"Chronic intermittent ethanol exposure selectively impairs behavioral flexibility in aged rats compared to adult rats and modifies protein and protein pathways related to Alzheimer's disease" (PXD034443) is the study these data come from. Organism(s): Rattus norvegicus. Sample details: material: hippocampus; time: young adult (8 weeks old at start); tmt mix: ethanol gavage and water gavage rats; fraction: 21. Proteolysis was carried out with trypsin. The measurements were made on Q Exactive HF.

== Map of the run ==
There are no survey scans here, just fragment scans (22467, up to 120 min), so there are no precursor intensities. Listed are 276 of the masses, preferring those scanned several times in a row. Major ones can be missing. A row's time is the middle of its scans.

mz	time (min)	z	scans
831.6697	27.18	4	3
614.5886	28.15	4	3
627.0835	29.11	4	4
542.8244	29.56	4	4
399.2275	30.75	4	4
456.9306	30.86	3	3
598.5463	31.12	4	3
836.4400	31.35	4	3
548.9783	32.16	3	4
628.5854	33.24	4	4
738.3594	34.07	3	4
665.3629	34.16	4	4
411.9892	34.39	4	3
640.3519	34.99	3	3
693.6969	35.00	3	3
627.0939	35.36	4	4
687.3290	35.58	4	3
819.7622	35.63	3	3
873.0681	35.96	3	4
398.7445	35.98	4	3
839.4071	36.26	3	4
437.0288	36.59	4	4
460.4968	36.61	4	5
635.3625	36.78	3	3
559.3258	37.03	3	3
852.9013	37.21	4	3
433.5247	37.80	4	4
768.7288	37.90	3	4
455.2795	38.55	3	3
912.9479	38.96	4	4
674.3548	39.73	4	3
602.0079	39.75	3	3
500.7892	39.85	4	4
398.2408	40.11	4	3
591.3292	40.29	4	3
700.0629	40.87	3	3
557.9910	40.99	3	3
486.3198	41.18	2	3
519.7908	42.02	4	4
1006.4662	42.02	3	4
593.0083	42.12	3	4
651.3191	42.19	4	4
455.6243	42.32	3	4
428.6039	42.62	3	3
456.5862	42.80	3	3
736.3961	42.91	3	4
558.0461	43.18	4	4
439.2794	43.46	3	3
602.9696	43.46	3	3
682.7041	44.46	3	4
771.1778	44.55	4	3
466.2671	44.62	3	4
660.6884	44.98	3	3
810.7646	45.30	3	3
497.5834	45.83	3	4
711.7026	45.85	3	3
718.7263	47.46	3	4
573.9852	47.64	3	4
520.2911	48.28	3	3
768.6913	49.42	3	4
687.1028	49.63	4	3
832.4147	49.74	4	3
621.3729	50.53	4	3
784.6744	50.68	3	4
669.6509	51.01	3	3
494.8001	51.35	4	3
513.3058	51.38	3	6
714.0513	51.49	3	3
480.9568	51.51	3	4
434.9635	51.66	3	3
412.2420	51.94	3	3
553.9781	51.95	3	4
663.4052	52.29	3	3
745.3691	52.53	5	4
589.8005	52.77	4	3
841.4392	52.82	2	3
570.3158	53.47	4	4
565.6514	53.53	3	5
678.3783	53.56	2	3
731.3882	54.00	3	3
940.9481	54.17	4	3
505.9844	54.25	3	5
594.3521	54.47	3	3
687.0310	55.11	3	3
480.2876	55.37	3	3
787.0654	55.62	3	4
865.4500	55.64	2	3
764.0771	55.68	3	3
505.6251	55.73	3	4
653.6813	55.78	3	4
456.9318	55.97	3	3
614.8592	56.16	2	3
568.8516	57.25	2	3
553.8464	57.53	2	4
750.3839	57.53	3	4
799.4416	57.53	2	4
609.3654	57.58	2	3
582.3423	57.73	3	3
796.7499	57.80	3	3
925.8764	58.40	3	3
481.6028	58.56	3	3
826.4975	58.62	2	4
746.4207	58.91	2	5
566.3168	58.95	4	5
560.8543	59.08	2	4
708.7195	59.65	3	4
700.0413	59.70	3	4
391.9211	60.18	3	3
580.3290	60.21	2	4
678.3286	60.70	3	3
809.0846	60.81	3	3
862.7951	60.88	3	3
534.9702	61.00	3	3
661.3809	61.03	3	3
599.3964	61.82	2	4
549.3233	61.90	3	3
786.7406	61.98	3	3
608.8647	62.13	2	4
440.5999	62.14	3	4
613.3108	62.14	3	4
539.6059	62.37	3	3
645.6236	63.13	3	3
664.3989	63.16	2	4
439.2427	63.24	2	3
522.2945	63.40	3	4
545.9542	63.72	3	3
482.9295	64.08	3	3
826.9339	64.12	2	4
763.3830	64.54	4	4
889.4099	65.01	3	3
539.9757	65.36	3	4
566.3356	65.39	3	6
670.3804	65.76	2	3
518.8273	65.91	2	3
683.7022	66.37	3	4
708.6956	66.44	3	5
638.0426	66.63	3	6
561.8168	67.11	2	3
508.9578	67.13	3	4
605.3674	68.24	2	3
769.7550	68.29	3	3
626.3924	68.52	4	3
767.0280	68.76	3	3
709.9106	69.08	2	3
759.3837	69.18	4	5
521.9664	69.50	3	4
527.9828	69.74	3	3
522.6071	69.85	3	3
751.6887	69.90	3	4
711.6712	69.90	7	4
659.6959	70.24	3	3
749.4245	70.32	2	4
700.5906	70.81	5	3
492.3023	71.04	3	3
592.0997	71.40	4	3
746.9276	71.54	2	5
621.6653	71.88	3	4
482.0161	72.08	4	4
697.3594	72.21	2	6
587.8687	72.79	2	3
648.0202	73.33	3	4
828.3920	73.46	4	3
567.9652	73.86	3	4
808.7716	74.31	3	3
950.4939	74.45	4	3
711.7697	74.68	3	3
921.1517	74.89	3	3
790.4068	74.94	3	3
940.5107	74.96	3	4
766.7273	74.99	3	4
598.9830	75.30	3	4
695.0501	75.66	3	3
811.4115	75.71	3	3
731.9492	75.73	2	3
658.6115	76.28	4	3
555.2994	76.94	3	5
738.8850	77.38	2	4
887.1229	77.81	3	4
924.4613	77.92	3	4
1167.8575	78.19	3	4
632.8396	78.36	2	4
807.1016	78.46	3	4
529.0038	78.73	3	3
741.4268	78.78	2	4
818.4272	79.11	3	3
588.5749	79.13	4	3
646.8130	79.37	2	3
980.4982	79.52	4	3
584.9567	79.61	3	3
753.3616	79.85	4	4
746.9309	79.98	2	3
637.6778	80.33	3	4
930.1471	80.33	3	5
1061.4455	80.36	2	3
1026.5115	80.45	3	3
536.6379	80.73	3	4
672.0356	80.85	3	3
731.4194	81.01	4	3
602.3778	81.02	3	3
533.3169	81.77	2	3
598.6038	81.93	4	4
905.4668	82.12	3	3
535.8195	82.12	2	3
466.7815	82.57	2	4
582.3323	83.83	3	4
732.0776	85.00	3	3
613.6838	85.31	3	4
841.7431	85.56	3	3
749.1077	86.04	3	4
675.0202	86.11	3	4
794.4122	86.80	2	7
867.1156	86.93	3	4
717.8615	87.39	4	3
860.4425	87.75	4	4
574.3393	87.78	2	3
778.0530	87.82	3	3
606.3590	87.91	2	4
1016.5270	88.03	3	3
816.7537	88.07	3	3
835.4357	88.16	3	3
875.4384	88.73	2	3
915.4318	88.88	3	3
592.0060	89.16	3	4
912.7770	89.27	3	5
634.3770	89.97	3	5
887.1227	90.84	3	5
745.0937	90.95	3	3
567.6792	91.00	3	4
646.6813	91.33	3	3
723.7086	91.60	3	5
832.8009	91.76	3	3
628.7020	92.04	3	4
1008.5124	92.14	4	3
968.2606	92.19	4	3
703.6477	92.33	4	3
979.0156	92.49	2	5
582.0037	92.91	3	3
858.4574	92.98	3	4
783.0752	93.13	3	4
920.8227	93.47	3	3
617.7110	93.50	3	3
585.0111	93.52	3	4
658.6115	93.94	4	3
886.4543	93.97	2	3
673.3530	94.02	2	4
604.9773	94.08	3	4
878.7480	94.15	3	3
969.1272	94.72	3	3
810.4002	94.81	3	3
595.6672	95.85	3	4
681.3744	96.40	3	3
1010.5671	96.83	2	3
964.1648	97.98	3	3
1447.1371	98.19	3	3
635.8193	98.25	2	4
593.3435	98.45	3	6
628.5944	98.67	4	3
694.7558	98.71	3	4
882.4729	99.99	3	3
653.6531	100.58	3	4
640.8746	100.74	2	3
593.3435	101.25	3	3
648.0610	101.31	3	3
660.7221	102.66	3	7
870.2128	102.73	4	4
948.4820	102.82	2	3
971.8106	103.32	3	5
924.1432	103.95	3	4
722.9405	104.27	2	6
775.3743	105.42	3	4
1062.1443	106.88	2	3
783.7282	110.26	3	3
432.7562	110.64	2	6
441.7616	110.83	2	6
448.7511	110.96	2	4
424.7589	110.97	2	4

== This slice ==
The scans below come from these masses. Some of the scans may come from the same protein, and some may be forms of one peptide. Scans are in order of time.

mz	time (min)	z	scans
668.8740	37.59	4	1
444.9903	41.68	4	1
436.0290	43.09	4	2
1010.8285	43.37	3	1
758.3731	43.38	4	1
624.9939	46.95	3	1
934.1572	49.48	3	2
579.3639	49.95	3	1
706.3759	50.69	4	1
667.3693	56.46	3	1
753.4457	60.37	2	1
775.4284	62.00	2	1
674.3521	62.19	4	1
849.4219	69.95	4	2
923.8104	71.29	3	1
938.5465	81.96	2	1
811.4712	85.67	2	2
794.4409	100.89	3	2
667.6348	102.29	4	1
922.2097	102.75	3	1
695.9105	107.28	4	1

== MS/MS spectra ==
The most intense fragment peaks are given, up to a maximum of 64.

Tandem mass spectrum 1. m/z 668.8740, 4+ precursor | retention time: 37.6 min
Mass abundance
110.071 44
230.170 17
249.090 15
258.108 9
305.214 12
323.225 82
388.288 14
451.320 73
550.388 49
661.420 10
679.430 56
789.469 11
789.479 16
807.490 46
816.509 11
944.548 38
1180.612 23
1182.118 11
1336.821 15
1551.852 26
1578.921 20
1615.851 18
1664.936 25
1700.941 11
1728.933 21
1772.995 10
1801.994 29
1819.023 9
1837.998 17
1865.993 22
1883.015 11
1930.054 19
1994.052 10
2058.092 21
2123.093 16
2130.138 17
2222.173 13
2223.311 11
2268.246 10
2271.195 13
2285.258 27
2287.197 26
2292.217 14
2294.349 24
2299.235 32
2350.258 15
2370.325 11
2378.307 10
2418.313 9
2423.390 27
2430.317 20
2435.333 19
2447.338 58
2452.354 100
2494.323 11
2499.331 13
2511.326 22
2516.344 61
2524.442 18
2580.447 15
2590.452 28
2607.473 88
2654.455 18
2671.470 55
Interpreted peaks:
* 451.320 = y_1
* 550.388 = y_2
* 679.430 = y_3
* 807.490 = y_4
* 944.548 = y_5
* 1615.851 = b_9
* 1728.933 = b_10
* 1865.993 = b_11
* 1994.052 = b_12
* 2123.093 = b_13
* 2222.173 = b_14
* 661.420 = y_3-H2O
* 789.479 = y_4-H2O
* 1551.852 = b_9-CH4SO
* 1664.936 = b_10-CH4SO
* 1801.994 = b_11-CH4SO
* 1930.054 = b_12-CH4SO
* 1700.941 = a_10
* 1837.998 = a_11
* 110.071 = imm. H
* 305.214 = whole tag
Putative peptide: (tmtpro)-M(ox)TEADK(tmtpro)VSELHQEVK(tmtpro)
Probability correct: 90%
Alternative assignments: none in contention
From: Protein kinase C and casein kinase substrate in neurons protein 1 (Pacsin1, Q9Z0W5)

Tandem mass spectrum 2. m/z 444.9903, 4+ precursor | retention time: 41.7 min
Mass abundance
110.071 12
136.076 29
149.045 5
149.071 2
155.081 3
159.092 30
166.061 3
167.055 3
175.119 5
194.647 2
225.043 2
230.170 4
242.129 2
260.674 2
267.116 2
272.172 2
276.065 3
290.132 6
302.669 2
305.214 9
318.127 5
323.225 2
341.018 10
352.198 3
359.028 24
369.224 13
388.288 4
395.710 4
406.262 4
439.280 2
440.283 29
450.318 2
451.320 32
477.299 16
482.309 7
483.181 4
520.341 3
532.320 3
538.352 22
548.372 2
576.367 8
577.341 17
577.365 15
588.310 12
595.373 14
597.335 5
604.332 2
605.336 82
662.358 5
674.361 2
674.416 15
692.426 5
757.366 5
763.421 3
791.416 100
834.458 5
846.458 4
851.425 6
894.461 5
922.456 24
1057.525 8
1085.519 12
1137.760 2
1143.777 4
Interpreted peaks:
* 451.320 = y_1
* 538.352 = y_2
* 595.373 = y_3
* 692.426 = y_4
* 605.336 = b_2
* 791.416 = b_3
* 922.456 = b_4
* 1085.519 = b_5
* 520.341 = y_2-H2O
* 260.674 = y_2-H2O++
* 577.365 = y_3-H2O
* 674.416 = y_4-H2O
* 440.283 = a_1
* 577.341 = a_2
* 763.421 = a_3
* 894.461 = a_4
* 1057.525 = a_5
* 155.081 = internal PG
* 290.132 = internal WM-CO
* 318.127 = internal WM
* 110.071 = imm. H
* 136.076 = imm. Y
* 159.092 = imm. W
* 305.214 = whole tag
Putative peptide: (tmtpro)-YHWMYPGSK(tmtpro)
Probability correct: 99%
Alternative assignments: none in contention
From: Glycoprotein m6b (Gpm6b, A0A0G2JZB8)

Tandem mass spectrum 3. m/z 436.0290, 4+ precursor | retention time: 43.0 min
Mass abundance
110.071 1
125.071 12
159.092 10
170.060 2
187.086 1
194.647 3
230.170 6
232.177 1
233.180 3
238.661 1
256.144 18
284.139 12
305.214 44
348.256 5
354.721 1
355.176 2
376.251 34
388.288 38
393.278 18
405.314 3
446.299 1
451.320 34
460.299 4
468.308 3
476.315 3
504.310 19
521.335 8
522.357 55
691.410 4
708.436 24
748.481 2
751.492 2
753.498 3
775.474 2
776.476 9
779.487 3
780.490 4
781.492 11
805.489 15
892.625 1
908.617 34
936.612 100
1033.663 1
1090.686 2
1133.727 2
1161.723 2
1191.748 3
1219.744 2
Interpreted peaks:
* 451.320 = y_1
* 522.357 = y_2
* 708.436 = y_3
* 354.721 = y_3++
* 805.489 = y_4
* 376.251 = b_1
* 504.310 = b_2
* 936.612 = b_3
* 1033.663 = b_4
* 1219.744 = b_5
* 691.410 = y_3-NH3
* 460.299 = b_3-NH3++
* 348.256 = a_1
* 476.315 = a_2
* 908.617 = a_3
* 1191.748 = a_5
* 256.144 = internal PW-CO
* 284.139 = internal PW
* 355.176 = internal PWA
* 159.092 = imm. W
* 305.214 = whole tag
Putative peptide: (tmtpro)-AQK(tmtpro)PWAK(tmtpro)
Probability correct: 99%
Alternative assignments: none in contention
From: Protein kinase C and casein kinase substrate in neurons protein 1 (Pacsin1, Q9Z0W5) (or a close relative)

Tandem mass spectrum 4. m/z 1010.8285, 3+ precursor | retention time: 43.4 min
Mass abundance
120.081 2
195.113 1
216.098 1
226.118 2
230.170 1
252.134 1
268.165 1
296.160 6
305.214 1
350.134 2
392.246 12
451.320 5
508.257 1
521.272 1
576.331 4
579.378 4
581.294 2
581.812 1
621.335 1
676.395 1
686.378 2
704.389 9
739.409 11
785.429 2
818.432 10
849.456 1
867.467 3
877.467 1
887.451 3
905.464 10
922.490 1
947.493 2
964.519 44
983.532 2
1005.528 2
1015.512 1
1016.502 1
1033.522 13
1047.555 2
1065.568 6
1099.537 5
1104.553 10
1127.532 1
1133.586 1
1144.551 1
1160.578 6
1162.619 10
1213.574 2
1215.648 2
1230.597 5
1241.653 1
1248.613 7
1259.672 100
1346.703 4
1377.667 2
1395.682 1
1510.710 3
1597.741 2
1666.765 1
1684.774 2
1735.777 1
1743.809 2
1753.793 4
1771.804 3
Interpreted peaks:
* 451.320 = y_1
* 579.378 = y_2
* 739.409 = y_3
* 867.467 = y_4
* 964.519 = y_5
* 1065.568 = y_6
* 1162.619 = y_7
* 581.812 = y_7++
* 1259.672 = y_8
* 1346.703 = y_9
* 392.246 = b_1
* 576.331 = b_3
* 704.389 = b_4
* 818.432 = b_5
* 905.464 = b_6
* 1033.522 = b_7
* 1248.613 = b_9
* 1395.682 = b_10
* 1510.710 = b_11
* 1597.741 = b_12
* 1684.774 = b_13
* 1771.804 = b_14
* 849.456 = y_4-H2O
* 947.493 = y_5-NH3
* 1047.555 = y_6-H2O
* 1241.653 = y_8-H2O
* 621.335 = y_8-H2O++
* 686.378 = b_4-H2O
* 887.451 = b_6-H2O
* 1015.512 = b_7-H2O
* 1016.502 = b_7-NH3
* 1144.551 = b_8-NH3
* 1230.597 = b_9-H2O
* 1377.667 = b_10-H2O
* 1666.765 = b_13-H2O
* 1753.793 = b_14-H2O
* 676.395 = a_4
* 877.467 = a_6
* 1005.528 = a_7
* 1743.809 = a_14
* 195.113 = internal PP
* 216.098 = internal SQ
* 226.118 = internal PQ
* 296.160 = internal PPT
* 350.134 = internal SFD
* 521.272 = internal PPTPQ
* 120.081 = imm. F
* 305.214 = whole tag
Putative peptide: (tmtpro)-SPSQNSQQSFDSSSPPTPQC(cam)QK(tmtpro)
Probability correct: 99%
Alternative assignments: none in contention
From: Breakpoint cluster region protein (Bcr, F1LXF1)

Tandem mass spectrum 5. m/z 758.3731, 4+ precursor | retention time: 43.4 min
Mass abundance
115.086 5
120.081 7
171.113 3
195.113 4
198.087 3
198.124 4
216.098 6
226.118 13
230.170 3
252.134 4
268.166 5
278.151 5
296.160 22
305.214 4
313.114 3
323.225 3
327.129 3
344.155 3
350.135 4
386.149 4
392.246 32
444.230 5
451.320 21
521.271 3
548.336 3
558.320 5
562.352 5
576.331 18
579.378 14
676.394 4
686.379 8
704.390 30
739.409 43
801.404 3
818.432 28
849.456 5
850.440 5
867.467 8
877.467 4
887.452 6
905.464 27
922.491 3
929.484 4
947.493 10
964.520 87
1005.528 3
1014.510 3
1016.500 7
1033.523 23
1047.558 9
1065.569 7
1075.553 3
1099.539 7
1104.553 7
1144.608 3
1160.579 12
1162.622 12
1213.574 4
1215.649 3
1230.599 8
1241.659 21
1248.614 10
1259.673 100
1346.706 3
The same neutral mass as scan 4, at another charge and at about the same time. Shared peaks include scan 4's y_2, y_3, y_4, y_5, y_6, y_7, y_8 and y_9.
Interpreted peaks:
* 451.320 = y_1
* 579.378 = y_2
* 739.409 = y_3
* 867.467 = y_4
* 964.520 = y_5
* 1065.569 = y_6
* 1162.622 = y_7
* 1259.673 = y_8
* 1346.706 = y_9
* 392.246 = b_1
* 576.331 = b_3
* 704.390 = b_4
* 818.432 = b_5
* 905.464 = b_6
* 1033.523 = b_7
* 1248.614 = b_9
* 562.352 = y_2-NH3
* 849.456 = y_4-H2O
* 850.440 = y_4-NH3
* 947.493 = y_5-NH3
* 1047.558 = y_6-H2O
* 1144.608 = y_7-H2O
* 1241.659 = y_8-H2O
* 558.320 = b_3-H2O
* 686.379 = b_4-H2O
* 801.404 = b_5-NH3
* 887.452 = b_6-H2O
* 1016.500 = b_7-NH3
* 1230.599 = b_9-H2O
* 548.336 = a_3
* 676.394 = a_4
* 877.467 = a_6
* 1005.528 = a_7
* 195.113 = internal PP
* 198.087 = internal SQ-H2O
* 198.124 = internal PQ-CO
* 216.098 = internal SQ
* 226.118 = internal PQ
* 278.151 = internal PPT-H2O
* 296.160 = internal PPT
* 344.155 = internal SQQ
* 350.135 = internal SFD
* 386.149 = internal PQC(cam)
* 521.271 = internal PPTPQ
* 120.081 = imm. F
* 305.214 = whole tag
Putative peptide: (tmtpro)-SPSQNSQQSFDSSSPPTPQC(cam)QK(tmtpro)
Probability correct: 99%
Alternative assignments: none in contention
From: Breakpoint cluster region protein (Bcr, F1LXF1)

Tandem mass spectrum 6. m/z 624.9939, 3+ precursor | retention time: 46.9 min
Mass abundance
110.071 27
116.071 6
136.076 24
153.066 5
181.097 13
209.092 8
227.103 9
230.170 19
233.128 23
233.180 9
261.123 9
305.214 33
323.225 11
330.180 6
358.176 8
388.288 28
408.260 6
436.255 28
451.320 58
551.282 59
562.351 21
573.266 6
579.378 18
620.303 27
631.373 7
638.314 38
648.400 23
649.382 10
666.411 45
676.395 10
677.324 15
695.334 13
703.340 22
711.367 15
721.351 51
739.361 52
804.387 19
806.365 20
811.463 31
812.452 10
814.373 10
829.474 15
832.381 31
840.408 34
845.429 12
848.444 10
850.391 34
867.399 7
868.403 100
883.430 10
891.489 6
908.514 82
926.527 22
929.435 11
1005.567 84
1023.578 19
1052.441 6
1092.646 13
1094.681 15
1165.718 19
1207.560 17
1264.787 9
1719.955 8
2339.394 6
Interpreted peaks: none made
Putative peptide: no peptide assigned

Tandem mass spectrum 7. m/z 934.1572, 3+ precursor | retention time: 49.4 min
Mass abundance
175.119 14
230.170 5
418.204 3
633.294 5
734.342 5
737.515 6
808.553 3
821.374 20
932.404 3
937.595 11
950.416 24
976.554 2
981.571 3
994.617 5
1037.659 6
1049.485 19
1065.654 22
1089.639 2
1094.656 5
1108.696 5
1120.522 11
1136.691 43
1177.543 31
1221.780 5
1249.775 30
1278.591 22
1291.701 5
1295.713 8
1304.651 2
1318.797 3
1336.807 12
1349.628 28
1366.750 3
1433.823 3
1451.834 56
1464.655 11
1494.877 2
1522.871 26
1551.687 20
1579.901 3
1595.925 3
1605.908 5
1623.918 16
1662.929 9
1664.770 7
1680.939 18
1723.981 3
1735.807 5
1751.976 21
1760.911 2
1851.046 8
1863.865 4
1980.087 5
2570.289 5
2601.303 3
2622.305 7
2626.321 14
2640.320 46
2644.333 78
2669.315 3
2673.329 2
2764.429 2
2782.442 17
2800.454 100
Interpreted peaks:
* 175.119 = y_1
* 418.204 = y_4
* 633.294 = y_6
* 734.342 = y_7
* 821.374 = y_8
* 950.416 = y_9
* 1049.485 = y_10
* 1120.522 = y_11
* 1177.543 = y_12
* 1278.591 = y_13
* 1349.628 = y_14
* 1464.655 = y_15
* 1551.687 = y_16
* 1664.770 = y_17
* 1735.807 = y_18
* 1863.865 = y_20
* 737.515 = b_1
* 808.553 = b_2
* 937.595 = b_3
* 994.617 = b_4
* 1065.654 = b_5
* 1136.691 = b_6
* 1249.775 = b_7
* 1336.807 = b_8
* 1451.834 = b_9
* 1522.871 = b_10
* 1623.918 = b_11
* 1680.939 = b_12
* 1751.976 = b_13
* 1851.046 = b_14
* 1980.087 = b_15
* 2626.321 = b_22
* 932.404 = y_9-H2O
* 1318.797 = b_8-H2O
* 1433.823 = b_9-H2O
* 1605.908 = b_11-H2O
* 1662.929 = b_12-H2O
* 1037.659 = a_5
* 1108.696 = a_6
* 1221.780 = a_7
* 1494.877 = a_10
* 1595.925 = a_11
* 1723.981 = a_13
* 2800.454 = parent
Putative peptide: (tmtpro)-K(tmtpro)AEGAALSN(deam)ATGAVESTSQAGDR
Probability correct: 99%
Alternative assignments: none in contention
From: Protein kinase C and casein kinase substrate in neurons protein 1 (Pacsin1, Q9Z0W5)

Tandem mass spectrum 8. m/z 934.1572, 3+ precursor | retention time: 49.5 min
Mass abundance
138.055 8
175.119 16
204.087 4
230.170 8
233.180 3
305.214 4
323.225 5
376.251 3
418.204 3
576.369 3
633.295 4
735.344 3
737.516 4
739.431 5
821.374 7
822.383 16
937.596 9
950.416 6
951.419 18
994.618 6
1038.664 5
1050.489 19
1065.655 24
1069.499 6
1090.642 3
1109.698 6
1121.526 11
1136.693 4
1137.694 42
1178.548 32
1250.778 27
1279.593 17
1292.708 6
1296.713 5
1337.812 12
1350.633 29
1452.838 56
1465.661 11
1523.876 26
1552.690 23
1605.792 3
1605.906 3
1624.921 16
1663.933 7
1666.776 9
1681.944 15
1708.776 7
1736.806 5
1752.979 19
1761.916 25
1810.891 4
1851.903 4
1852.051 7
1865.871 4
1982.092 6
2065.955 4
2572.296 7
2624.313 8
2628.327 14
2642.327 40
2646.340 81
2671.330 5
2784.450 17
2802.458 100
Interpreted peaks: none made
Putative peptide: no peptide assigned

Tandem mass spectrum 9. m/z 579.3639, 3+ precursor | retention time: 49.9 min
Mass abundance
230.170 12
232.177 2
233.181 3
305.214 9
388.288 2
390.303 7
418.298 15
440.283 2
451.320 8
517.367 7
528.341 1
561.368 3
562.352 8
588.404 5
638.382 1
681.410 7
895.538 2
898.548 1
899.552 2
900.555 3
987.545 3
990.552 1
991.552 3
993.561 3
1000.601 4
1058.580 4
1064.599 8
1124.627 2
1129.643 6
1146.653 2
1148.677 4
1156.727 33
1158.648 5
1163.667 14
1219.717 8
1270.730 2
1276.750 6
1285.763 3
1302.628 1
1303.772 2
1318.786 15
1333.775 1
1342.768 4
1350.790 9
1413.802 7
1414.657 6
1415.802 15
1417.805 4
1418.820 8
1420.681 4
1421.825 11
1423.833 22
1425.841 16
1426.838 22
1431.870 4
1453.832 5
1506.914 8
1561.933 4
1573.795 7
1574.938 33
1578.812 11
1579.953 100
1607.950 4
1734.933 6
Interpreted peaks: none made
Putative peptide: unidentified

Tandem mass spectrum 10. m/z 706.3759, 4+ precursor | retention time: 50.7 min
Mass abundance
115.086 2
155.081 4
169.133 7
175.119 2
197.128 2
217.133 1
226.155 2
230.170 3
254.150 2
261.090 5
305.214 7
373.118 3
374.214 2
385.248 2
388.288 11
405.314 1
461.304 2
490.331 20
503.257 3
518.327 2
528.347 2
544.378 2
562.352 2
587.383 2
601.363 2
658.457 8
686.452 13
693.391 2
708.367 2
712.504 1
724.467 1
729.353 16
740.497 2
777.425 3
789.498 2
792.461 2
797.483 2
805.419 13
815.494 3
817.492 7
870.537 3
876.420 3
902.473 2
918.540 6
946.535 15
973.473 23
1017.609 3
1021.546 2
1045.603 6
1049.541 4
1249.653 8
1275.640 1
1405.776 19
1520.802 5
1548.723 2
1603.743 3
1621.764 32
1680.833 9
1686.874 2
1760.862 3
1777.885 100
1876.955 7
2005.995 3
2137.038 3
Interpreted peaks:
* 175.119 = y_1
* 374.214 = y_3
* 503.257 = y_4
* 729.353 = y_6
* 876.420 = y_7
* 973.473 = y_8
* 1405.776 = y_9
* 1520.802 = y_10
* 1680.833 = y_11
* 1777.885 = y_12
* 1876.955 = y_13
* 2005.995 = y_14
* 2137.038 = y_15
* 490.331 = b_2
* 587.383 = b_3
* 686.452 = b_4
* 817.492 = b_5
* 946.535 = b_6
* 1045.603 = b_7
* 1760.862 = y_12-NH3
* 405.314 = a_1
* 658.457 = a_4
* 789.498 = a_5
* 918.540 = a_6
* 1017.609 = a_7
* 155.081 = internal GP
* 169.133 = internal PV-CO
* 197.128 = internal PV
* 254.150 = internal GPV
* 261.090 = internal ME
* 373.118 = internal PC(cam)D
* 708.367 = internal C(cam)DK(tmtpro)
* 792.461 = internal DK(tmtpro)PF
* 805.419 = internal PC(cam)DK(tmtpro)
* 902.473 = internal PC(cam)DK(tmtpro)P
* 1049.541 = internal PC(cam)DK(tmtpro)PF
* 305.214 = whole tag
Putative peptide: K(tmtpro)GPVMEVPC(cam)DK(tmtpro)PFPEEQAR
Probability correct: 90%
Alternative assignments: (tmtpro)-KGPVMEVPC(cam)DK(tmtpro)PFPEEQAR (5%)
From: Calcium/calmodulin-dependent protein kinase kinase 1 (Camkk1, P97756)

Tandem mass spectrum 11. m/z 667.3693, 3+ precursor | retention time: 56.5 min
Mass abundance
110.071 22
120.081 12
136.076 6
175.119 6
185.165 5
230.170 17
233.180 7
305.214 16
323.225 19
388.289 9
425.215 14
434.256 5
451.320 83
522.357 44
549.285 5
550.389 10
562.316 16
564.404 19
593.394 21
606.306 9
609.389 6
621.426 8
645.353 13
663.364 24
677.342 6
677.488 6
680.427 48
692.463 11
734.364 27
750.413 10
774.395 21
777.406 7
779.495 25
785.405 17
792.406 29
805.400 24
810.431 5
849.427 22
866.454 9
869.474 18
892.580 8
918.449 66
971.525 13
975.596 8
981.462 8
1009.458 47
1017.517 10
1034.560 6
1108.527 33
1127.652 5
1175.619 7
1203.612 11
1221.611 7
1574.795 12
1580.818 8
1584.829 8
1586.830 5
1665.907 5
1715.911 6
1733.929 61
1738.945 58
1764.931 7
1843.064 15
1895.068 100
Interpreted peaks:
* 451.320 = y_1
* 522.357 = y_2
* 593.394 = y_3
* 680.427 = y_4
* 779.495 = y_5
* 892.580 = y_6
* 562.316 = b_3
* 663.364 = b_4
* 792.406 = b_5
* 849.427 = b_6
* 1009.458 = b_7
* 1108.527 = b_8
* 1221.611 = b_9
* 645.353 = b_4-H2O
* 774.395 = b_5-H2O
* 981.462 = a_7
* 305.214 = whole tag
Putative peptide: (tmtpro)-GAETEGC(cam)VIVSAAK(tmtpro)
Probability correct: 99%
Alternative assignments: none in contention
From: Ribosomal protein S6 kinase related (Bltp2, F1LSX1)

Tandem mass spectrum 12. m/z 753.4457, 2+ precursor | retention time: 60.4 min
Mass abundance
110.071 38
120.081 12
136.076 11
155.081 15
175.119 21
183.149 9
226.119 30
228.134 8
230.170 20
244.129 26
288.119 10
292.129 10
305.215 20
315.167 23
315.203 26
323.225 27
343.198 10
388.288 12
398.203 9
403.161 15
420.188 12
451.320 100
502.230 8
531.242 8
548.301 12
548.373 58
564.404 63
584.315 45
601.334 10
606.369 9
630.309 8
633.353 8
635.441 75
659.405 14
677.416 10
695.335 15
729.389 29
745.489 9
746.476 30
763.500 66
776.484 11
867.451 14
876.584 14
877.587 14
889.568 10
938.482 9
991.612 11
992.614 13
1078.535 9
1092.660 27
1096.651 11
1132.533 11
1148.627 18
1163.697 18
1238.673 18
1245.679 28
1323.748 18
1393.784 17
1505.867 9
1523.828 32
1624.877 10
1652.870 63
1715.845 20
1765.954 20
Interpreted peaks:
* 451.320 = y_1
* 564.404 = y_2
* 635.441 = y_3
* 763.500 = y_4
* 876.584 = y_5
* 991.612 = y_6
* 1092.660 = y_7
* 1163.697 = y_8
* 244.129 = b_3
* 343.198 = b_4
* 630.309 = b_7
* 745.489 = y_4-H2O
* 746.476 = y_4-NH3
* 226.119 = b_3-H2O
* 315.203 = a_4
* 228.134 = internal GVA
* 288.119 = internal ATD
* 315.167 = internal SGVA
* 305.215 = whole tag
* 877.587 = y_5 13C
* 992.614 = y_6 13C
Putative peptide: VSGVATDIQALK(tmtpro)
Probability correct: 99%
Alternative assignments: none in contention
From: Breakpoint cluster region protein (Bcr, F1LXF1)

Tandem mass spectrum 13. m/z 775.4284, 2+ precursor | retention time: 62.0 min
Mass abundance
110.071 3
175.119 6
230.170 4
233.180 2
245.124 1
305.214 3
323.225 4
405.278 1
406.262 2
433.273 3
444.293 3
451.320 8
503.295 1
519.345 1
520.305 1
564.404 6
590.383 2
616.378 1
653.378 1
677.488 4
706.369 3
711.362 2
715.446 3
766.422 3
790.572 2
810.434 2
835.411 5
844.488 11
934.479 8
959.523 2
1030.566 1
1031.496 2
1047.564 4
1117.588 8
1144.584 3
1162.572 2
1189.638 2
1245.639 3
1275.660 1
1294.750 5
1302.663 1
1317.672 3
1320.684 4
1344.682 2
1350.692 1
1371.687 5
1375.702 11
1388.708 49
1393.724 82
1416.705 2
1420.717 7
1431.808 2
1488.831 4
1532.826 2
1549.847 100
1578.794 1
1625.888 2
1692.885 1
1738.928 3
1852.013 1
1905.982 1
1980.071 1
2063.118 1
Interpreted peaks:
* 175.119 = y_1
* 503.295 = y_5
* 616.378 = y_6
* 715.446 = y_7
* 844.488 = y_8
* 959.523 = y_9
* 1117.588 = y_11
* 433.273 = b_1
* 520.305 = b_2
* 706.369 = b_4
* 835.411 = b_5
* 934.479 = b_6
* 1047.564 = b_7
* 1189.638 = b_9
* 245.124 = y_2-NH3
* 405.278 = a_1
* 766.422 = parent-H2O++
* 1549.847 = parent
* 305.214 = whole tag
Putative peptide: (tmtpro)-QSADEVLAAVSR
Probability correct: 99%
Alternative assignments: none in contention
From: Ectonucleoside triphosphate diphosphohydrolase 1 (Entpd1, P97687)

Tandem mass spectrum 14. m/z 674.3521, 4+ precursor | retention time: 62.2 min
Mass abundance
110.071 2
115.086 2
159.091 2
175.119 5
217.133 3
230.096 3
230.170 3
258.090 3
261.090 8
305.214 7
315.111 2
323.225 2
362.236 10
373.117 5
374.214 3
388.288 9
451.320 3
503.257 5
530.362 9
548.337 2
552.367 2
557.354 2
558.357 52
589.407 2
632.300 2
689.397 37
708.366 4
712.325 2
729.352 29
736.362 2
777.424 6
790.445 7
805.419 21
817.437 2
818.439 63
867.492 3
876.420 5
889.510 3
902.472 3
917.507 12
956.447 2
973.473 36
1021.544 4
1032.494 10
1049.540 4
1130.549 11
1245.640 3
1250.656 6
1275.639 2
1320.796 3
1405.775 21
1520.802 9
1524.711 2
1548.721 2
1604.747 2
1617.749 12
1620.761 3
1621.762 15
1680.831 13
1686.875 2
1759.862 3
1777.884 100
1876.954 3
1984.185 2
Relative to scan 10, the neutral mass is about 128.10 Da lighter. The peaks in common include that scan's y_6, y_7, y_8, y_9, y_10, y_11, y_12 and y_13. Shifted by that mass: that scan's b_2 to 362.236 (b_1 here), b_4 to 558.357 (b_3 here), b_5 to 689.397 (b_4 here), b_6 to 818.439 (b_5 here), b_7 to 917.507 (b_6 here).
Interpreted peaks:
* 175.119 = y_1
* 374.214 = y_3
* 503.257 = y_4
* 632.300 = y_5
* 729.352 = y_6
* 876.420 = y_7
* 973.473 = y_8
* 1405.775 = y_9
* 1520.802 = y_10
* 1680.831 = y_11
* 1777.884 = y_12
* 1876.954 = y_13
* 362.236 = b_1
* 558.357 = b_3
* 689.397 = b_4
* 818.439 = b_5
* 917.507 = b_6
* 712.325 = y_6-NH3
* 956.447 = y_8-NH3
* 1759.862 = y_12-H2O
* 530.362 = a_3
* 790.445 = a_5
* 889.510 = a_6
* 230.096 = internal PC(cam)-CO
* 258.090 = internal PC(cam)
* 261.090 = internal ME
* 373.117 = internal PC(cam)D
* 548.337 = internal DK(tmtpro)
* 708.366 = internal C(cam)DK(tmtpro)
* 805.419 = internal PC(cam)DK(tmtpro)
* 902.472 = internal PC(cam)DK(tmtpro)P
* 1049.540 = internal PC(cam)DK(tmtpro)PF
* 305.214 = whole tag
Putative peptide: (tmtpro)-GPVMEVPC(cam)DK(tmtpro)PFPEEQAR
Probability correct: 99%
Alternative assignments: none in contention
From: Calcium/calmodulin-dependent protein kinase kinase 1 (Camkk1, P97756)

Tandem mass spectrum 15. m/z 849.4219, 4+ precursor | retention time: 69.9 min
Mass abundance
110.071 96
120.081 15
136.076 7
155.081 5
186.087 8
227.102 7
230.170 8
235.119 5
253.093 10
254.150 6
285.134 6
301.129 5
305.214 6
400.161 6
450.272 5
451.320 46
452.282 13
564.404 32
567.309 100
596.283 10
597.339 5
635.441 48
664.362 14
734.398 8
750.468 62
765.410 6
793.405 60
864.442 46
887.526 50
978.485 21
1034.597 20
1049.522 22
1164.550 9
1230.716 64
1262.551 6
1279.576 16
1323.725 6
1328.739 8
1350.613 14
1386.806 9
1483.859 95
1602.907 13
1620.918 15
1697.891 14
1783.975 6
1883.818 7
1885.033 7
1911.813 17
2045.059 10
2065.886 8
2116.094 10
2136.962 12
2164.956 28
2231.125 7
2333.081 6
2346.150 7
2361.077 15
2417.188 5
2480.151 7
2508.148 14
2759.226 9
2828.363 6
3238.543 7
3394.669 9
Interpreted peaks:
* 451.320 = y_1
* 564.404 = y_2
* 635.441 = y_3
* 750.468 = y_4
* 887.526 = y_5
* 1034.597 = y_6
* 1230.716 = y_8
* 1386.806 = y_10
* 1483.859 = y_11
* 1620.918 = y_12
* 1783.975 = y_13
* 1885.033 = y_14
* 2045.059 = y_15
* 2116.094 = y_16
* 2231.125 = y_17
* 2346.150 = y_18
* 2417.188 = y_19
* 2828.363 = y_23
* 452.282 = b_1
* 567.309 = b_2
* 664.362 = b_3
* 793.405 = b_4
* 864.442 = b_5
* 978.485 = b_6
* 1049.522 = b_7
* 1164.550 = b_8
* 1279.576 = b_9
* 1350.613 = b_10
* 1911.813 = b_14
* 2065.886 = b_16
* 2164.956 = b_17
* 2361.077 = b_19
* 2508.148 = b_20
* 1602.907 = y_12-H2O
* 1262.551 = b_9-NH3
* 765.410 = a_4
* 1883.818 = a_14
* 2136.962 = a_17
* 2333.081 = a_19
* 2480.151 = a_20
* 3394.669 = parent
* 155.081 = internal PG
* 186.087 = internal AN
* 227.102 = internal PE
* 235.119 = internal HP
* 253.093 = internal HD
* 254.150 = internal PGV
* 285.134 = internal FH
* 301.129 = internal YH
* 400.161 = internal FHD
* 450.272 = internal PGVPV
* 596.283 = internal PVFHD
* 597.339 = internal PGVPVF
* 110.071 = imm. H
* 120.081 = imm. F
* 136.076 = imm. Y
* 305.214 = whole tag
Putative peptide: (tmtpro)-FDPEANADDAC(cam)TYHPGVPVFHDALK(tmtpro)
Probability correct: 99%
Alternative assignments: none in contention
From: Cysteine and histidine-rich domain-containing protein 1 (Chordc1, D4A4T9)

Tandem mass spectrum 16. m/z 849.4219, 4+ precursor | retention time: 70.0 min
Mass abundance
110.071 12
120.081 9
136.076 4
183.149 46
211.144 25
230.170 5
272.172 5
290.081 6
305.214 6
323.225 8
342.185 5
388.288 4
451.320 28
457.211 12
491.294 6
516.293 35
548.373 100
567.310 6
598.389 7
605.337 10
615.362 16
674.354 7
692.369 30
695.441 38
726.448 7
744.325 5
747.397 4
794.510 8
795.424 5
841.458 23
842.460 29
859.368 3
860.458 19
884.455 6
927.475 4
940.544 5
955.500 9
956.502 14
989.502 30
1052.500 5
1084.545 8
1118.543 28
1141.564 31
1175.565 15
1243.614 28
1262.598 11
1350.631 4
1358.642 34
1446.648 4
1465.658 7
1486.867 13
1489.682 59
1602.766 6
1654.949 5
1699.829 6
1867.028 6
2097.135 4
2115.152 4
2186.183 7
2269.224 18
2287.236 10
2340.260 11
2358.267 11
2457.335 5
The same precursor as scan 15 and at about the same time. Recurring here: that scan's b_2, b_10 and y_1.
Interpreted peaks:
* 451.320 = y_1
* 567.310 = b_2
* 1350.631 = b_10
* 1867.028 = y_14-H2O
* 110.071 = imm. H
* 120.081 = imm. F
* 136.076 = imm. Y
* 305.214 = whole tag
Putative peptide: (tmtpro)-FDPEANADDAC(cam)TYHPGVPVFHDALK(tmtpro)
Probability correct: 60%
Alternative assignments: none in contention
From: Cysteine and histidine-rich domain-containing protein 1 (Chordc1, D4A4T9), if the peptide is right

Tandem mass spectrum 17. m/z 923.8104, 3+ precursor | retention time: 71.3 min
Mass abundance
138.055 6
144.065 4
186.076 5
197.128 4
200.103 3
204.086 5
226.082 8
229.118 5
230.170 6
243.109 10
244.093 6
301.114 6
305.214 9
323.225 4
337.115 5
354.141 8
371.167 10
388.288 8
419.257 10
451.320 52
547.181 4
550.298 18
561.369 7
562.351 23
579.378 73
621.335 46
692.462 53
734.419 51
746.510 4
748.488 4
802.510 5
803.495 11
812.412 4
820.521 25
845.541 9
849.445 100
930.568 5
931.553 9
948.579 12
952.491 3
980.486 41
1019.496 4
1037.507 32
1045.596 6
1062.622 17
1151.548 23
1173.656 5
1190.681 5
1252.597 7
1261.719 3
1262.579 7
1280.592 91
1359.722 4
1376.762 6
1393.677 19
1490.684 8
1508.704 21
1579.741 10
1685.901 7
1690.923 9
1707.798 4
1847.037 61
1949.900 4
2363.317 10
Interpreted peaks:
* 451.320 = y_1
* 579.378 = y_2
* 692.462 = y_3
* 820.521 = y_4
* 948.579 = y_5
* 1062.622 = y_6
* 1190.681 = y_7
* 1261.719 = y_8
* 419.257 = b_1
* 550.298 = b_2
* 621.335 = b_3
* 734.419 = b_4
* 849.445 = b_5
* 980.486 = b_6
* 1037.507 = b_7
* 1151.548 = b_8
* 1280.592 = b_9
* 1393.677 = b_10
* 1508.704 = b_11
* 1579.741 = b_12
* 1707.798 = b_13
* 1949.900 = b_15
* 561.369 = y_2-H2O
* 562.351 = y_2-NH3
* 802.510 = y_4-H2O
* 803.495 = y_4-NH3
* 931.553 = y_5-NH3
* 1045.596 = y_6-NH3
* 1173.656 = y_7-NH3
* 1359.722 = y_9-NH3
* 1019.496 = b_7-H2O
* 1262.579 = b_9-H2O
* 1490.684 = b_11-H2O
* 952.491 = a_6
* 1252.597 = a_9
* 200.103 = internal AQ
* 226.082 = internal NE-H2O
* 229.118 = internal LD
* 243.109 = internal QN
* 244.093 = internal NE
* 301.114 = internal GNE
* 371.167 = internal QNQ
* 305.214 = whole tag
Putative peptide: (tmtpro)-NMALDMGNEIDAQNQQIQK(tmtpro)
Probability correct: 99%
Alternative assignments: none in contention
From: Synaptosomal-associated protein 23 (Snap23, O70377)

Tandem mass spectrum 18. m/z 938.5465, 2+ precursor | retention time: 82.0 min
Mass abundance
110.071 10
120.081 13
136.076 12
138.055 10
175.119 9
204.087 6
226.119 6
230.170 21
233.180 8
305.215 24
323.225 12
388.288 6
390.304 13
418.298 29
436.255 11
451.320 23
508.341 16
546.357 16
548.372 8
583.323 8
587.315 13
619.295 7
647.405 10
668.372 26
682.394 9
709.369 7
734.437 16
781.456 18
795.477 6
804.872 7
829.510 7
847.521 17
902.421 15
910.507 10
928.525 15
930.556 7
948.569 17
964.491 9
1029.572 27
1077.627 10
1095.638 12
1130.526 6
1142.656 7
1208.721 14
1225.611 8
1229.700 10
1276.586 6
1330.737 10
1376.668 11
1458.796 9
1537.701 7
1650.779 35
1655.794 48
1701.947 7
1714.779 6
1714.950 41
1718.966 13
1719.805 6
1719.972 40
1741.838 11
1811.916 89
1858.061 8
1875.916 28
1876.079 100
Interpreted peaks:
* 451.320 = y_1
* 508.341 = y_2
* 668.372 = y_3
* 781.456 = y_4
* 928.525 = y_5
* 1029.572 = y_6
* 1142.656 = y_7
* 1330.737 = y_9
* 1458.796 = y_10
* 418.298 = b_1
* 546.357 = b_2
* 647.405 = b_3
* 734.437 = b_4
* 847.521 = b_5
* 948.569 = b_6
* 1095.638 = b_7
* 1208.721 = b_8
* 829.510 = b_5-H2O
* 930.556 = b_6-H2O
* 1077.627 = b_7-H2O
* 390.304 = a_1
* 1876.079 = parent
* 120.081 = imm. F
* 305.215 = whole tag
Putative peptide: (tmtpro)-IQTSITFLC(cam)GK(tmtpro)
Probability correct: 99%
Alternative assignments: none in contention
From: Cation-independent mannose-6-phosphate receptor (Igf2r, G3V824)

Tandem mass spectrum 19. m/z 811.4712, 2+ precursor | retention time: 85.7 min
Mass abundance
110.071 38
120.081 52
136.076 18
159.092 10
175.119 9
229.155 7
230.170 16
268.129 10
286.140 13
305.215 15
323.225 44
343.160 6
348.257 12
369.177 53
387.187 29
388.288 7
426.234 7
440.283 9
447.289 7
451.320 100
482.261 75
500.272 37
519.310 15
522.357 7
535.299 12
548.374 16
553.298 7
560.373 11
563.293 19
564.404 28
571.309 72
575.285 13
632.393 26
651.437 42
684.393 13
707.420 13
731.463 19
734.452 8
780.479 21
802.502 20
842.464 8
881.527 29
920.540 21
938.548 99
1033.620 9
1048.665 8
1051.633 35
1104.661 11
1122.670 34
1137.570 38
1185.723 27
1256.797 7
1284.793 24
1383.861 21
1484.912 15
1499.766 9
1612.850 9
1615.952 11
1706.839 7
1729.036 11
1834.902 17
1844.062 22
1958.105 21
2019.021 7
Interpreted peaks:
* 451.320 = y_1
* 780.479 = y_4
* 938.548 = y_6
* 1051.633 = y_7
* 1122.670 = y_8
* 500.272 = b_5
* 571.309 = b_6
* 684.393 = b_7
* 842.464 = b_9
* 920.540 = y_6-H2O
* 1033.620 = y_7-H2O
* 1104.661 = y_8-H2O
* 482.261 = b_5-H2O
* 553.298 = b_6-H2O
* 305.215 = whole tag
Putative peptide: VLSEAAISASLEK(tmtpro)
Probability correct: 70%
Alternative assignments: none in contention
From: Fatty acid CoA ligase Acsl3 (Acsl3, Q63151), if the peptide is right

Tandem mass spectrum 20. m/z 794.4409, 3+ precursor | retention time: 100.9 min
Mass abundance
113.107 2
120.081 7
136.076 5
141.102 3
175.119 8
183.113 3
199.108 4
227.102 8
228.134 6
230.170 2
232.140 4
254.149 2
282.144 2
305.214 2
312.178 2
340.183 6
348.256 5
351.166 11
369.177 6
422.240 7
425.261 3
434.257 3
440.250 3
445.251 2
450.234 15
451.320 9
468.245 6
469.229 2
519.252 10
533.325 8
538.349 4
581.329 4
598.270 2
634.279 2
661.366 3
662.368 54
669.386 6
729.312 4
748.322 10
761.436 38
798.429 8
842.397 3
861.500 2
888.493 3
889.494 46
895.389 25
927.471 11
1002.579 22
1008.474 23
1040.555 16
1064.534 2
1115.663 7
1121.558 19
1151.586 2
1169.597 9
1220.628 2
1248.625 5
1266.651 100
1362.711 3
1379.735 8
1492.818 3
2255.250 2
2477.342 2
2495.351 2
Interpreted peaks:
* 175.119 = y_1
* 312.178 = y_2
* 425.261 = y_3
* 538.349 = y_4
* 669.386 = y_5
* 798.429 = y_6
* 927.471 = y_7
* 1040.555 = y_8
* 1169.597 = y_9
* 1266.651 = y_10
* 1379.735 = y_11
* 1492.818 = y_12
* 434.257 = b_1
* 533.325 = b_2
* 662.368 = b_3
* 761.436 = b_4
* 889.494 = b_5
* 1002.579 = b_6
* 1115.663 = b_7
* 1151.586 = y_9-H2O
* 1362.711 = y_11-NH3
* 861.500 = a_5
* 199.108 = internal PE-CO
* 227.102 = internal PE
* 228.134 = internal VQ
* 469.229 = internal PELE
* 598.270 = internal PELEE
* 729.312 = internal PELEEM
* 305.214 = whole tag
Putative peptide: (tmtpro)-EVEVQLLPELEEMILHR
Probability correct: 99%
Alternative assignments: none in contention
From: Ribosomal protein S6 kinase related (Bltp2, F1LSX1)

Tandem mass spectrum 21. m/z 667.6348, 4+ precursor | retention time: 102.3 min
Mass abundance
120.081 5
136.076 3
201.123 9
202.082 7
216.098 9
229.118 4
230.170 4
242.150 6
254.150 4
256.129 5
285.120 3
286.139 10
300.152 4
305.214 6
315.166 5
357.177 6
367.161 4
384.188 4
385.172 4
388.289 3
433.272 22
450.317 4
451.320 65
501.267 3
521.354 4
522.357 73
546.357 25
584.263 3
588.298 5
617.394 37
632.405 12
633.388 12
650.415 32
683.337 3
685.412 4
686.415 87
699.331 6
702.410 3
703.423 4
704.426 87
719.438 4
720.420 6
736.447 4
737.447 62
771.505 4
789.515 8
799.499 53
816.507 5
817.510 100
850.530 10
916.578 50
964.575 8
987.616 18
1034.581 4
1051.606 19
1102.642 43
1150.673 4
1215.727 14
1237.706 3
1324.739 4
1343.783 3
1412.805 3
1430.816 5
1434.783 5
Interpreted peaks:
* 451.320 = y_1
* 522.357 = y_2
* 650.415 = y_3
* 737.447 = y_4
* 850.530 = y_5
* 964.575 = y_6
* 1051.606 = y_7
* 1150.673 = y_8
* 1237.706 = y_9
* 1324.739 = y_10
* 433.272 = b_1
* 546.357 = b_2
* 617.394 = b_3
* 704.426 = b_4
* 817.510 = b_5
* 916.578 = b_6
* 987.616 = b_7
* 1102.642 = b_8
* 1215.727 = b_9
* 1343.783 = b_10
* 1430.816 = b_11
* 632.405 = y_3-H2O
* 633.388 = y_3-NH3
* 719.438 = y_4-H2O
* 720.420 = y_4-NH3
* 1034.581 = y_7-NH3
* 1434.783 = y_11-H2O
* 686.415 = b_4-H2O
* 799.499 = b_5-H2O
* 1412.805 = b_11-H2O
* 789.515 = a_5
* 201.123 = internal SL
* 202.082 = internal SN
* 216.098 = internal QS
* 229.118 = internal DL
* 242.150 = internal LQ
* 286.139 = internal VAD
* 315.166 = internal SNL
* 357.177 = internal DLQ
* 305.214 = whole tag
Putative peptide: (tmtpro)-QLASLVADLQSSVSNLSQAK(tmtpro)
Probability correct: 99%
Alternative assignments: none in contention
From: Nuclear mitotic apparatus protein 1 (Numa1, F1LW91)

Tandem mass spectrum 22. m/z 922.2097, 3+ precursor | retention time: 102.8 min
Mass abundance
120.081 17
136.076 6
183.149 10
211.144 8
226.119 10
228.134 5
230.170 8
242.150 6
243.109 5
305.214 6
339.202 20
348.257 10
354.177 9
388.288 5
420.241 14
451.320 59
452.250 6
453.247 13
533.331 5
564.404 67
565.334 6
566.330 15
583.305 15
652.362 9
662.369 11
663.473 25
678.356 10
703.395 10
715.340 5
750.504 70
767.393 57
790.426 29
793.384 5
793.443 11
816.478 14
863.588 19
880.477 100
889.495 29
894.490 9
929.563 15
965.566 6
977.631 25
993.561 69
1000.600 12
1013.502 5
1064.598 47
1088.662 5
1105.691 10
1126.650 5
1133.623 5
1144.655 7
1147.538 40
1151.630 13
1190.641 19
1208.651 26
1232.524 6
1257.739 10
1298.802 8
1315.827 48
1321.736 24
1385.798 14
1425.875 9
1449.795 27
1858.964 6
Interpreted peaks:
* 451.320 = y_1
* 564.404 = y_2
* 663.473 = y_3
* 750.504 = y_4
* 863.588 = y_5
* 977.631 = y_6
* 1105.691 = y_7
* 1315.827 = y_9
* 452.250 = b_1
* 565.334 = b_2
* 652.362 = b_3
* 767.393 = b_4
* 880.477 = b_5
* 993.561 = b_6
* 1064.598 = b_7
* 1151.630 = b_8
* 1208.651 = b_9
* 1321.736 = b_10
* 1449.795 = b_11
* 1088.662 = y_7-NH3
* 1298.802 = y_9-NH3
* 1425.875 = y_10-H2O
* 703.395 = b_4-CH4SO
* 816.478 = b_5-CH4SO
* 929.563 = b_6-CH4SO
* 1000.600 = b_7-CH4SO
* 1133.623 = b_8-H2O
* 1144.655 = b_9-CH4SO
* 1190.641 = b_9-H2O
* 1257.739 = b_10-CH4SO
* 1385.798 = b_11-CH4SO
* 965.566 = a_6
* 183.149 = internal PL-CO
* 211.144 = internal PL
* 226.119 = internal QP
* 228.134 = internal NL
* 242.150 = internal IQ
* 243.109 = internal QN
* 339.202 = internal IQP
* 453.247 = internal PLQN
* 566.330 = internal PLQNL
* 305.214 = whole tag
Putative peptide: (tmtpro)-M(ox)ISDLIASGIQPLQNLSVLK(tmtpro)
Probability correct: 99%
Alternative assignments: none in contention
From: Maleylacetoacetate isomerase (Gstz1, P57113)

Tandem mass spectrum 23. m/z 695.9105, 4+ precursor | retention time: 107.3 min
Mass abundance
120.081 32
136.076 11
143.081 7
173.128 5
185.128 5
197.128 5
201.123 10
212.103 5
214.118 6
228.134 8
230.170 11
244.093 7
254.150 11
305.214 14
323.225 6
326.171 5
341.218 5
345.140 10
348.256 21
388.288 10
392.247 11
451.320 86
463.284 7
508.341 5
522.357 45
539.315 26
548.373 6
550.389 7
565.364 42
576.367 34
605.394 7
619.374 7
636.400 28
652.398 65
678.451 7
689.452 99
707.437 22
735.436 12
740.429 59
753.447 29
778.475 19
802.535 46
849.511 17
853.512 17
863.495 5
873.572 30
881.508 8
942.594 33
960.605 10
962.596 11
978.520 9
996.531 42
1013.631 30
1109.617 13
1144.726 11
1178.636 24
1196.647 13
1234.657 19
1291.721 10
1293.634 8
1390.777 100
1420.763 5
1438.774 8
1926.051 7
Interpreted peaks:
* 451.320 = y_1
* 565.364 = y_2
* 636.400 = y_3
* 707.437 = y_4
* 778.475 = y_5
* 849.511 = y_6
* 962.596 = y_7
* 392.247 = b_1
* 463.284 = b_2
* 576.367 = b_3
* 689.452 = b_4
* 802.535 = b_5
* 873.572 = b_6
* 960.605 = b_7
* 1144.726 = b_9
* 619.374 = y_3-NH3
* 942.594 = b_7-H2O
* 1013.631 = b_8-H2O
* 548.373 = a_3
* 143.081 = internal AA
* 173.128 = internal TV-CO
* 185.128 = internal AI
* 201.123 = internal TV
* 214.118 = internal AAA
* 305.214 = whole tag
Putative peptide: (tmtpro)-SAILLASALC(cam)TVGSAVLAAAANK(tmtpro)
Probability correct: 99%
Alternative assignments: none in contention
From: Proton myo-inositol cotransporter (Slc2a13, Q921A2)

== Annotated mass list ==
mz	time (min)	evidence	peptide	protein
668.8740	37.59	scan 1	(tmtpro)-M(ox)TEADK(tmtpro)VSELHQEVK(tmtpro)	Pacsin1
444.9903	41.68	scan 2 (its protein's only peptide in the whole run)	(tmtpro)-YHWMYPGSK(tmtpro)	Gpm6b (rests on one peptide)
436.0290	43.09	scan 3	(tmtpro)-AQK(tmtpro)PWAK(tmtpro)	Pacsin1 (or a close relative)
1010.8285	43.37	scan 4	(tmtpro)-SPSQNSQQSFDSSSPPTPQC(cam)QK(tmtpro)	Bcr
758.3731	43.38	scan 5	(tmtpro)-SPSQNSQQSFDSSSPPTPQC(cam)QK(tmtpro)	Bcr
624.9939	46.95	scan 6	no label	-
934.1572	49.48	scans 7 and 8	(tmtpro)-K(tmtpro)AEGAALSN(deam)ATGAVESTSQAGDR	Pacsin1
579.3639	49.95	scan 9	no label	-
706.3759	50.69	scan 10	K(tmtpro)GPVMEVPC(cam)DK(tmtpro)PFPEEQAR (site uncertain)	Camkk1
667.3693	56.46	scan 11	(tmtpro)-GAETEGC(cam)VIVSAAK(tmtpro)	Bltp2
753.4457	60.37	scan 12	VSGVATDIQALK(tmtpro)	Bcr
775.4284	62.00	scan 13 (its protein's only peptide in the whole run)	(tmtpro)-QSADEVLAAVSR	Entpd1 (rests on one peptide)
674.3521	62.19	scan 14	(tmtpro)-GPVMEVPC(cam)DK(tmtpro)PFPEEQAR	Camkk1
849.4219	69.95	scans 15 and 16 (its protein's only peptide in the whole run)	(tmtpro)-FDPEANADDAC(cam)TYHPGVPVFHDALK(tmtpro)	Chordc1 (rests on one peptide)
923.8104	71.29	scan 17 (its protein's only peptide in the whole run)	(tmtpro)-NMALDMGNEIDAQNQQIQK(tmtpro)	Snap23 (rests on one peptide)
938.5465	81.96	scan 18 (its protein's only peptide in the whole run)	(tmtpro)-IQTSITFLC(cam)GK(tmtpro)	Igf2r (rests on one peptide)
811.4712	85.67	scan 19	VLSEAAISASLEK(tmtpro) (uncertain)	Acsl3, if the peptide is right
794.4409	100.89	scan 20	(tmtpro)-EVEVQLLPELEEMILHR	Bltp2
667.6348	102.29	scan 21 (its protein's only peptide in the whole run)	(tmtpro)-QLASLVADLQSSVSNLSQAK(tmtpro)	Numa1 (rests on one peptide)
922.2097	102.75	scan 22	(tmtpro)-M(ox)ISDLIASGIQPLQNLSVLK(tmtpro)	Gstz1
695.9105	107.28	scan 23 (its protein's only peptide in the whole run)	(tmtpro)-SAILLASALC(cam)TVGSAVLAAAANK(tmtpro)	Slc2a13 (rests on one peptide)

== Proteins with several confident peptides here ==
- Scans 1, 3 and 7: 3 peptides of Protein kinase C and casein kinase substrate in neurons protein 1 (Pacsin1, Q9Z0W5). These scans cover residues 85-99, 139-145 and 319-341 of its 441 residues. 1 of the peptides could also come from a close relative.
- Scans 4, 5 and 12: 2 peptides of Breakpoint cluster region protein (Bcr, F1LXF1). These scans cover residues 371-392 and 1090-1101 of its 1270 residues.
- Scans 10 and 14: 2 peptides of Calcium/calmodulin-dependent protein kinase kinase 1 (Camkk1, P97756). These scans cover residues 235-253 of its 505 residues.
- Scans 11 and 20: 2 peptides of Ribosomal protein S6 kinase related (Bltp2, F1LSX1). These scans cover residues 787-803 and 1589-1602 of its 2234 residues.